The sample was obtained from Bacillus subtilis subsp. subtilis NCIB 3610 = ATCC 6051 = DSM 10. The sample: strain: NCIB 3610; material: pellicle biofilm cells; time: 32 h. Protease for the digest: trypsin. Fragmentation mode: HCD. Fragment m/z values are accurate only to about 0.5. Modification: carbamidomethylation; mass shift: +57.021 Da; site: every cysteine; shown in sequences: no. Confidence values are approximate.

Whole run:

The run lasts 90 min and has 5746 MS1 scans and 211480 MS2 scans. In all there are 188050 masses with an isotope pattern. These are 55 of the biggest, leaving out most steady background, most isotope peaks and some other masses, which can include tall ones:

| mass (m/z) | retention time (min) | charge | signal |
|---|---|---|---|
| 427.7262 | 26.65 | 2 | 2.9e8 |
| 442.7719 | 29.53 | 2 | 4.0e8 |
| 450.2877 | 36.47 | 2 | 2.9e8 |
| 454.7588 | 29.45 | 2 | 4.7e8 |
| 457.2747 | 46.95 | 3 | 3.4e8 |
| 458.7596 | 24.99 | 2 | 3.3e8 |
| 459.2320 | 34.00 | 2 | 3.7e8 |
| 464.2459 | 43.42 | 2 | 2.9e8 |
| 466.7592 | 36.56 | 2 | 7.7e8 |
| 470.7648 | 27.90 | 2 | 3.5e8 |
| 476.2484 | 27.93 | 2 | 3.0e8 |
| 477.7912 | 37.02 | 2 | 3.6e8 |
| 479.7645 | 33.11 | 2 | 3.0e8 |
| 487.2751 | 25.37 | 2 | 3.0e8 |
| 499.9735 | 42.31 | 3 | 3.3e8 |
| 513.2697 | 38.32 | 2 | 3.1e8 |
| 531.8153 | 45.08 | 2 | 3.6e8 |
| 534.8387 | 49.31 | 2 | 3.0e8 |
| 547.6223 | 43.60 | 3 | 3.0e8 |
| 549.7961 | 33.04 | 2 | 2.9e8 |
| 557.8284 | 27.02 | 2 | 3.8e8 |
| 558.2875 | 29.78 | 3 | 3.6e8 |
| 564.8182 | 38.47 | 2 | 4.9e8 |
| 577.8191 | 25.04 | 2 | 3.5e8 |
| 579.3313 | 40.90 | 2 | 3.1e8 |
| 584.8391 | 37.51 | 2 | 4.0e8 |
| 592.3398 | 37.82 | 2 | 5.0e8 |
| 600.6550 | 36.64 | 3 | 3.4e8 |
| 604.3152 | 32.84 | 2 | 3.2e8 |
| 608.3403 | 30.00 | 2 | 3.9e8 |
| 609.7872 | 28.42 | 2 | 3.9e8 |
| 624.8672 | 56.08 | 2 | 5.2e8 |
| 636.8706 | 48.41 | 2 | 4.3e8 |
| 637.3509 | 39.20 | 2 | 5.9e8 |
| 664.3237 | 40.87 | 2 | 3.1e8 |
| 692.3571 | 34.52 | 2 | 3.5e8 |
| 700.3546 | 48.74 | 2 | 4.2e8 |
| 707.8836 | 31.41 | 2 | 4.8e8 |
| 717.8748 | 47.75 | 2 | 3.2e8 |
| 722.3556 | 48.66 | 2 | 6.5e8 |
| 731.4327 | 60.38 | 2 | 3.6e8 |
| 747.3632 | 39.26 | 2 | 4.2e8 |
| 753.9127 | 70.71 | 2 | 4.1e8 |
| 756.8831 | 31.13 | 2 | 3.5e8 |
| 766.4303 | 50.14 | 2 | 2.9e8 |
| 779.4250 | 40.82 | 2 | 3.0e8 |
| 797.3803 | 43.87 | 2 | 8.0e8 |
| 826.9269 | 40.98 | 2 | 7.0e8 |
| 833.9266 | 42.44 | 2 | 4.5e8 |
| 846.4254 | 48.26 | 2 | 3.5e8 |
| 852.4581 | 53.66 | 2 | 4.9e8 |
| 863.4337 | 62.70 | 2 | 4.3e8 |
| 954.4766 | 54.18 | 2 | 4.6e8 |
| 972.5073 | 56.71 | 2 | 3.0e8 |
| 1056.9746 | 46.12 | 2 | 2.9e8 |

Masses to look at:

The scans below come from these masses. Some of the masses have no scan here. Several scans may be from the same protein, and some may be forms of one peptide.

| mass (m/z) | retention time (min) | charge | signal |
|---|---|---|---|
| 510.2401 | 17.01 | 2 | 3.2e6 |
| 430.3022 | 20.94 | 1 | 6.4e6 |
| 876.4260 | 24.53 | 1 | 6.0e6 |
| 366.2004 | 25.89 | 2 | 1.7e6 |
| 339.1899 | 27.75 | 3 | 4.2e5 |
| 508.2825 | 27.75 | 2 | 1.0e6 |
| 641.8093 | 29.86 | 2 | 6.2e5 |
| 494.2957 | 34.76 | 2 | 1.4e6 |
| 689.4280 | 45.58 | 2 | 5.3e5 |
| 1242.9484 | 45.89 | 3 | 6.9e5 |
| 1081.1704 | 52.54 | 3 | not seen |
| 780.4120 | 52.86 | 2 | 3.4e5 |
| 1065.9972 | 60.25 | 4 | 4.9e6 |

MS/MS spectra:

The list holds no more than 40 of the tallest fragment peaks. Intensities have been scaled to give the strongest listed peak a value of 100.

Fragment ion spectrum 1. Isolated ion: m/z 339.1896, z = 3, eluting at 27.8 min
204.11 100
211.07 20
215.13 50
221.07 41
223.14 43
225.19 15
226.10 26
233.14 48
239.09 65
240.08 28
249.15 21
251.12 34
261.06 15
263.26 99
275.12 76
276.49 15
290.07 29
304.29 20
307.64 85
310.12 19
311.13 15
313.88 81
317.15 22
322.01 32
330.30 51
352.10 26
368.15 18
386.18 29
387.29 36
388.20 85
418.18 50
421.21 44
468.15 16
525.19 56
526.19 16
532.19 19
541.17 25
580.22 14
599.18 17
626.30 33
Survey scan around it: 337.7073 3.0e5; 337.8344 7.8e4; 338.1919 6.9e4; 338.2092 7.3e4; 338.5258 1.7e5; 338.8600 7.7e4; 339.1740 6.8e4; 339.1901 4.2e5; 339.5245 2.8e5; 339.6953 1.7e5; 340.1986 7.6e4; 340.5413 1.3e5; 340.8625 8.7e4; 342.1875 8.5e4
Top candidate: EIFTHIAGK
Reliability: 99%
Source protein: tRNA dimethylallyltransferase (miaA, O31795)
Peak identities:
204.11 100 y2
211.07 20 ?
215.13 50 a2
221.07 41 ?
223.14 43 ?
225.19 15 ?
226.10 26 ?
233.14 48 ?
239.09 65 ?
240.08 28 ?
249.15 21 ?
251.12 34 ?
261.06 15 ?
263.26 99 y5^2+
275.12 76 y3
276.49 15 ?
290.07 29 ?
304.29 20 ?
307.64 85 ?
310.12 19 ?
311.13 15 ?
313.88 81 y6^2+
317.15 22 ?
322.01 32 ?
330.30 51 ?
352.10 26 ?
368.15 18 ?
386.18 29 ?
387.29 36 y7^2+
388.20 85 y4
418.18 50 ?
421.21 44 ?
468.15 16 ?
525.19 56 y5
526.19 16 y5 isotope
532.19 19 ?
541.17 25 ?
580.22 14 ?
599.18 17 ?
626.30 33 y6

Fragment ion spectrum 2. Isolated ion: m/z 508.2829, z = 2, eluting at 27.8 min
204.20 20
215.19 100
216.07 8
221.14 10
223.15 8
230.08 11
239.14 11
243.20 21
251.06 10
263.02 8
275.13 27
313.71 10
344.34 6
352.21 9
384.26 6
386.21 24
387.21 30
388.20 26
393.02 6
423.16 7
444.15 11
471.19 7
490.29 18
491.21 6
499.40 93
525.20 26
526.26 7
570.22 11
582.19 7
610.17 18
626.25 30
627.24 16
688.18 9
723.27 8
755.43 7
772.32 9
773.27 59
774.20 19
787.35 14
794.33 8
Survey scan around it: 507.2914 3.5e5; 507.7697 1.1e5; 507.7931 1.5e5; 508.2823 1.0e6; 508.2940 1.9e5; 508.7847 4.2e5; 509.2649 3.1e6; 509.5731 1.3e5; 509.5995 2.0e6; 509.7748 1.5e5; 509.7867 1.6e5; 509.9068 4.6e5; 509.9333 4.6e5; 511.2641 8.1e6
Same neutral mass as scan 1, in a different charge state and at about the same time. The peaks in common include scan 1's y2, y3, y5, y5^2+, y6, y6^2+ and y7^2+.
Top candidate: EIFTHIAGK
Reliability: 99%
Source protein: tRNA dimethylallyltransferase (miaA, O31795)
Peak identities:
204.20 20 y2
215.19 100 a2
216.07 8 ?
221.14 10 ?
223.15 8 ?
230.08 11 ?
239.14 11 ?
243.20 21 b2
251.06 10 ?
263.02 8 y5^2+
275.13 27 y3
313.71 10 y6^2+
344.34 6 ?
352.21 9 ?
384.26 6 ?
386.21 24 ?
387.21 30 y7^2+
388.20 26 ?
393.02 6 ?
423.16 7 ?
444.15 11 ?
471.19 7 ?
490.29 18 ?
491.21 6 ?
499.40 93 prec-18^2+
525.20 26 y5
526.26 7 y5 isotope
570.22 11 ?
582.19 7 ?
610.17 18 b5-18
626.25 30 y6
627.24 16 ?
688.18 9 ?
723.27 8 b6-18
755.43 7 y7-18
772.32 9 ?
773.27 59 y7
774.20 19 y7 isotope
787.35 14 ?
794.33 8 b7-18

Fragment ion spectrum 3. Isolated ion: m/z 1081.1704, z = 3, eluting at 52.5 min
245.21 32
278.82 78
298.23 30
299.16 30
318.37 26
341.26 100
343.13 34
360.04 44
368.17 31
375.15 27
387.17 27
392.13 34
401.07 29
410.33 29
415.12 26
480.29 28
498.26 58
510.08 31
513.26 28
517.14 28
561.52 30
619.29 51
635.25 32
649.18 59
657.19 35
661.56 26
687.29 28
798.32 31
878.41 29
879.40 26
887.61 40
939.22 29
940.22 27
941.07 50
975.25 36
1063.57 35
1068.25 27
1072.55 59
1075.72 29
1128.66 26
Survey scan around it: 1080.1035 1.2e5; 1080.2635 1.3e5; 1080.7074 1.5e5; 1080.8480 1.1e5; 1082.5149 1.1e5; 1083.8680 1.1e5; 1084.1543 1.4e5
Top candidate: no confident match

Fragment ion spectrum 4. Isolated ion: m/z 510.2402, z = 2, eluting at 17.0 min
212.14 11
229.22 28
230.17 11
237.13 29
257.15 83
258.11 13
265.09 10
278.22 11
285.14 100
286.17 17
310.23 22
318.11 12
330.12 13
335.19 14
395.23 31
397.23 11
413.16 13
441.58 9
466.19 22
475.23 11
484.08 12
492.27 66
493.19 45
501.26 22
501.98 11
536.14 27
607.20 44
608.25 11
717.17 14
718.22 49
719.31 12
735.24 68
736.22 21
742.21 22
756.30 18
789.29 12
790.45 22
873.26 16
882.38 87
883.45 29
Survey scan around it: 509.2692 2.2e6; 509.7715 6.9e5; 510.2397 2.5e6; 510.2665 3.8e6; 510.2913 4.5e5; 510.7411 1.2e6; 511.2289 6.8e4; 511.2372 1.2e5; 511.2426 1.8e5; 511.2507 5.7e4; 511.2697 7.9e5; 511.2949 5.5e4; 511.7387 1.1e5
Top candidate: HFQAGGSGMK
Reliability: 99%
Source protein: Thiol-disulfide oxidoreductase YkuV (ykuV, O31699)
Peak identities:
212.14 11 ?
229.22 28 ?
230.17 11 ?
237.13 29 ?
257.15 83 a2
258.11 13 ?
265.09 10 ?
278.22 11 ?
285.14 100 b2
286.17 17 ?
310.23 22 ?
318.11 12 y3-17
330.12 13 ?
335.19 14 y3
395.23 31 ?
397.23 11 ?
413.16 13 b3
441.58 9 y9^2+
466.19 22 b4-18
475.23 11 ?
484.08 12 b4
492.27 66 ?
493.19 45 ?
501.26 22 prec-18^2+
501.98 11 ?
536.14 27 y6
607.20 44 y7
608.25 11 y7 isotope
717.17 14 ?
718.22 49 y8-17
719.31 12 y8-17 isotope
735.24 68 y8
736.22 21 y8 isotope
742.21 22 b8
756.30 18 ?
789.29 12 ?
790.45 22 ?
873.26 16 b9
882.38 87 y9
883.45 29 y9 isotope

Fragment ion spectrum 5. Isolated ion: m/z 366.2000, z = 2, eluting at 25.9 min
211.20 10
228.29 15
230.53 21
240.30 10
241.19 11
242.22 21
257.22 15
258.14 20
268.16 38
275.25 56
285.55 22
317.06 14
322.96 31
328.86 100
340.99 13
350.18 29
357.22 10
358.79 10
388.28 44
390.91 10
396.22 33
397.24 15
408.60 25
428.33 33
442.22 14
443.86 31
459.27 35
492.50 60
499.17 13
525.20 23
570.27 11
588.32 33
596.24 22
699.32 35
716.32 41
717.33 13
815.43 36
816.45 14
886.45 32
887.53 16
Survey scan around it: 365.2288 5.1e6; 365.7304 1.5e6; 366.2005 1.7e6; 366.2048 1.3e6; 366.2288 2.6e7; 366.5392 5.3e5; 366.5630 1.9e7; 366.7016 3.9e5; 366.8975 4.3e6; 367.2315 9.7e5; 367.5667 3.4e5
Top candidate: no peptide assigned

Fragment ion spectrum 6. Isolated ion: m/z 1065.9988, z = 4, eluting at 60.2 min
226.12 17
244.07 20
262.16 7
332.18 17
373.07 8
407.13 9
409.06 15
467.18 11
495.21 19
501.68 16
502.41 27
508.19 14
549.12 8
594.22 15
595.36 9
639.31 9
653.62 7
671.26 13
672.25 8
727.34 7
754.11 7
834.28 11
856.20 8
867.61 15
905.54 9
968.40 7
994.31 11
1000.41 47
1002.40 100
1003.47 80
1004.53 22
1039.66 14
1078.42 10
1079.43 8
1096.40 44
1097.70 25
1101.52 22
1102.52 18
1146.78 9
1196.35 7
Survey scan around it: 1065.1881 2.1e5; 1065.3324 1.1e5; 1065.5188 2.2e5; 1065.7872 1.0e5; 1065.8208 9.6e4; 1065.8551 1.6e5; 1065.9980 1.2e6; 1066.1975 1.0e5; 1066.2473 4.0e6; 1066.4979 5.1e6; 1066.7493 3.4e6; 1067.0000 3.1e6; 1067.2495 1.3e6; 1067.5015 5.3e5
Top candidate: ETAAEHDITQPIFVDSDHALTDAFENEYVPAYYVFDK
Reliability: 99%
Source protein: Thiol-disulfide oxidoreductase YkuV (ykuV, O31699)
Peak identities:
226.12 17 ?
244.07 20 y2-18
262.16 7 y2
332.18 17 ?
373.07 8 b4
407.13 9 ?
409.06 15 y3
467.18 11 ?
495.21 19 ?
501.68 16 y8^2+
502.41 27 ?
508.19 14 y4
549.12 8 b10^2+
594.22 15 ?
595.36 9 ?
639.31 9 b6
653.62 7 b12^2+
671.26 13 y5
672.25 8 ?
727.34 7 b13^2+
754.11 7 ?
834.28 11 y6
856.20 8 ?
867.61 15 ?
905.54 9 y7
968.40 7 b9
994.31 11 ?
1000.41 47 ?
1002.40 100 y8
1003.47 80 y8 isotope
1004.53 22 ?
1039.66 14 b19^2+
1078.42 10 b10-18
1079.43 8 ?
1096.40 44 b10
1097.70 25 ?
1101.52 22 y9
1102.52 18 y9 isotope
1146.78 9 b21^2+
1196.35 7 y20^2+

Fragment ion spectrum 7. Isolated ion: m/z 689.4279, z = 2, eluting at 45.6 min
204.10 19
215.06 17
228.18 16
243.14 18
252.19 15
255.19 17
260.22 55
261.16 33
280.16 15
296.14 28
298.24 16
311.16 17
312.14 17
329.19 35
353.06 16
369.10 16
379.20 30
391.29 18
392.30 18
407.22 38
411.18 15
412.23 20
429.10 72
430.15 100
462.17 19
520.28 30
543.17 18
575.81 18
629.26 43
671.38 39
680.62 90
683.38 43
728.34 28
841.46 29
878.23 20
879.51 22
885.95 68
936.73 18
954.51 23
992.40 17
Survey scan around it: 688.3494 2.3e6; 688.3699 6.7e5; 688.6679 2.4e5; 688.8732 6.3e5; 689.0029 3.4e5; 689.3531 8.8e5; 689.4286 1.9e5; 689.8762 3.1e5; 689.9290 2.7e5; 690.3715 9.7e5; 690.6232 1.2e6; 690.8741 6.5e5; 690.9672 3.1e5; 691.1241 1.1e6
Top candidate: QPVVILVGPTAVGK
Reliability: 90%
Source protein: tRNA dimethylallyltransferase (miaA, O31795)
Peak identities:
204.10 19 y2
215.06 17 ?
228.18 16 ?
243.14 18 ?
252.19 15 ?
255.19 17 ?
260.22 55 ?
261.16 33 ?
280.16 15 ?
296.14 28 ?
298.24 16 ?
311.16 17 ?
312.14 17 ?
329.19 35 ?
353.06 16 ?
369.10 16 ?
379.20 30 ?
391.29 18 ?
392.30 18 ?
407.22 38 b4-17
411.18 15 ?
412.23 20 y9-18^2+
429.10 72 ?
430.15 100 ?
462.17 19 ?
520.28 30 b5-17
543.17 18 ?
575.81 18 ?
629.26 43 y7
671.38 39 ?
680.62 90 prec-18^2+
683.38 43 ?
728.34 28 y8
841.46 29 y9
878.23 20 ?
879.51 22 ?
885.95 68 ?
936.73 18 ?
954.51 23 y10
992.40 17 ?

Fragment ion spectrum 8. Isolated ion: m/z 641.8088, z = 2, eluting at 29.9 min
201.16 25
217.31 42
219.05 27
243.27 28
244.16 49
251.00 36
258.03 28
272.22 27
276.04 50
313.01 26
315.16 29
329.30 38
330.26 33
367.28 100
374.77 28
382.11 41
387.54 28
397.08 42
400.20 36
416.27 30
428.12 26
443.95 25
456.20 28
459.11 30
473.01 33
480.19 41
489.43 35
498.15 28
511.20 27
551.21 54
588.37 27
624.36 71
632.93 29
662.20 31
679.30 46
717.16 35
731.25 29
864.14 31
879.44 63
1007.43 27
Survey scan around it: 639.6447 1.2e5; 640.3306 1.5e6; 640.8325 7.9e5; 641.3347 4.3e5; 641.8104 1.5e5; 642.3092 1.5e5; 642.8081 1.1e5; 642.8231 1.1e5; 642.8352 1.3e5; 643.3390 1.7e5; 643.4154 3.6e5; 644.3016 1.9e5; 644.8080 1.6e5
Top candidate: DCQSIQAIGYK
Reliability: 99%
Source protein: tRNA dimethylallyltransferase (miaA, O31795)
Peak identities:
201.16 25 ?
217.31 42 ?
219.05 27 ?
243.27 28 ?
244.16 49 ?
251.00 36 ?
258.03 28 b2-18
272.22 27 ?
276.04 50 b2
313.01 26 ?
315.16 29 ?
329.30 38 ?
330.26 33 ?
367.28 100 y3
374.77 28 ?
382.11 41 ?
387.54 28 ?
397.08 42 ?
400.20 36 ?
416.27 30 ?
428.12 26 ?
443.95 25 ?
456.20 28 ?
459.11 30 ?
473.01 33 b4-18
480.19 41 y4
489.43 35 ?
498.15 28 ?
511.20 27 ?
551.21 54 y5
588.37 27 ?
624.36 71 ?
632.93 29 prec-18^2+
662.20 31 ?
679.30 46 y6
717.16 35 ?
731.25 29 ?
864.14 31 ?
879.44 63 y8
1007.43 27 y9

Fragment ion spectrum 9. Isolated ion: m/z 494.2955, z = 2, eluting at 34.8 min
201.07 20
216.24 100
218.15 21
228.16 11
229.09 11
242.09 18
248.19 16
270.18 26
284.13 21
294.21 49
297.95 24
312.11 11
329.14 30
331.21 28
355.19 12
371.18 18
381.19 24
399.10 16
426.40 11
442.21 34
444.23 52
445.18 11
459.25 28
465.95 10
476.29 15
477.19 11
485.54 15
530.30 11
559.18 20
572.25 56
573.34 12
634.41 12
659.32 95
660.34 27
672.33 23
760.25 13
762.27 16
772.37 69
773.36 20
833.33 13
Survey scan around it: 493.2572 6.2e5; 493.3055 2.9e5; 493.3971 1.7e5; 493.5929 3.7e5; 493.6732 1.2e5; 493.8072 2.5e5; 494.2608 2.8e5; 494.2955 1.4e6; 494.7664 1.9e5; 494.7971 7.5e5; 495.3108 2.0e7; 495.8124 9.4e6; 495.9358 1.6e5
Top candidate: TNLSIQLAK
Reliability: 99%
Source protein: tRNA dimethylallyltransferase (miaA, O31795)
Peak identities:
201.07 20 y2-17
216.24 100 b2
218.15 21 y2
228.16 11 ?
229.09 11 ?
242.09 18 ?
248.19 16 ?
270.18 26 ?
284.13 21 ?
294.21 49 ?
297.95 24 ?
312.11 11 b3-17
329.14 30 b3
331.21 28 y3
355.19 12 ?
371.18 18 ?
381.19 24 ?
399.10 16 b4-17
426.40 11 ?
442.21 34 y4-17
444.23 52 y8^2+
445.18 11 ?
459.25 28 y4
465.95 10 ?
476.29 15 ?
477.19 11 ?
485.54 15 prec-18^2+
530.30 11 ?
559.18 20 ?
572.25 56 y5
573.34 12 y5 isotope
634.41 12 ?
659.32 95 y6
660.34 27 y6 isotope
672.33 23 ?
760.25 13 ?
762.27 16 ?
772.37 69 y7
773.36 20 y7 isotope
833.33 13 ?

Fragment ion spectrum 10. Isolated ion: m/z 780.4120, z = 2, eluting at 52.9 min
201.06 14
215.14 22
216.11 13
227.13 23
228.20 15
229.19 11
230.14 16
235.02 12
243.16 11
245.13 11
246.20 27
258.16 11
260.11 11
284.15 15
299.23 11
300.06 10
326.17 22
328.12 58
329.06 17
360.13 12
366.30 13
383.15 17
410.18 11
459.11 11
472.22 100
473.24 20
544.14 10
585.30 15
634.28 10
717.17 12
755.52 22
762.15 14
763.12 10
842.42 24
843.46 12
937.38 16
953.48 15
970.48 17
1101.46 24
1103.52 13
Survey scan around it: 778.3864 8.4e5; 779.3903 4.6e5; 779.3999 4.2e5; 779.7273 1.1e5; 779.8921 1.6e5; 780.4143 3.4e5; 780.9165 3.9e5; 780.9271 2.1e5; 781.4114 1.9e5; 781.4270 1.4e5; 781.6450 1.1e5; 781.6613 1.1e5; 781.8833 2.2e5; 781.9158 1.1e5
Top candidate: VDLMMQSGLLPEVK
Reliability: 99%
Source protein: tRNA dimethylallyltransferase (miaA, O31795)
Peak identities:
201.06 14 ?
215.14 22 b2
216.11 13 ?
227.13 23 ?
228.20 15 ?
229.19 11 ?
230.14 16 ?
235.02 12 ?
243.16 11 ?
245.13 11 ?
246.20 27 y2
258.16 11 ?
260.11 11 ?
284.15 15 ?
299.23 11 ?
300.06 10 ?
326.17 22 ?
328.12 58 b3
329.06 17 ?
360.13 12 ?
366.30 13 ?
383.15 17 ?
410.18 11 ?
459.11 11 b4
472.22 100 y4
473.24 20 y4 isotope
544.14 10 ?
585.30 15 y5
634.28 10 ?
717.17 12 ?
755.52 22 y7
762.15 14 ?
763.12 10 ?
842.42 24 y8
843.46 12 y8 isotope
937.38 16 ?
953.48 15 y9-17
970.48 17 y9
1101.46 24 y10
1103.52 13 ?

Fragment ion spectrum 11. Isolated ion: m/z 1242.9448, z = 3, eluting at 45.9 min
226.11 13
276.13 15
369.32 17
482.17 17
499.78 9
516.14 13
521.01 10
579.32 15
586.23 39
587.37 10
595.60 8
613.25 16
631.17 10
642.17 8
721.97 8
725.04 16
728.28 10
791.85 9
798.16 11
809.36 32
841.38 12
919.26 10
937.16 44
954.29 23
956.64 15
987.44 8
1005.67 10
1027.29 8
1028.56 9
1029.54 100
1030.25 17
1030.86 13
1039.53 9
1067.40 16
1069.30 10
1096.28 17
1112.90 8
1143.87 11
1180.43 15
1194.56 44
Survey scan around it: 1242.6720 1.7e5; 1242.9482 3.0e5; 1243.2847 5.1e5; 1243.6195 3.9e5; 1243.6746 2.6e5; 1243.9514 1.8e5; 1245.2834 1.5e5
Top candidate: none found

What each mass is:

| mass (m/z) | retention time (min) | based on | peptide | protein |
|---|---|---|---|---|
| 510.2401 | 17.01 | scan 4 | HFQAGGSGMK | ykuV |
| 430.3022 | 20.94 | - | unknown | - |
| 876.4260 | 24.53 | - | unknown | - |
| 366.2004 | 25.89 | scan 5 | unknown | - |
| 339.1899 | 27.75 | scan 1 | EIFTHIAGK | miaA |
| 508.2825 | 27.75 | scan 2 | EIFTHIAGK | miaA |
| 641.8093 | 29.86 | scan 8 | DCQSIQAIGYK | miaA |
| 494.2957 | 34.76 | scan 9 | TNLSIQLAK | miaA |
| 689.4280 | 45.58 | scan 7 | QPVVILVGPTAVGK | miaA |
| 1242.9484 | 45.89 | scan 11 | unknown | - |
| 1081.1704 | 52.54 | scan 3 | unknown | - |
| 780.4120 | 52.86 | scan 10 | VDLMMQSGLLPEVK | miaA |
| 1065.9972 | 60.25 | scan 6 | ETAAEHDITQPIFVDSDHALTDAFENEYVPAYYVFDK | ykuV |

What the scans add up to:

- Scans 1, 2, 7, 8, 9 and 10: 5 peptides of tRNA dimethylallyltransferase (miaA, O31795). These scans cover residues 6-28, 214-227, 236-246 and 303-311 of its 314 residues.
- Scans 4 and 6: 2 peptides of Thiol-disulfide oxidoreductase YkuV (ykuV, O31699). These scans cover residues 83-119 and 125-134 of its 148 residues.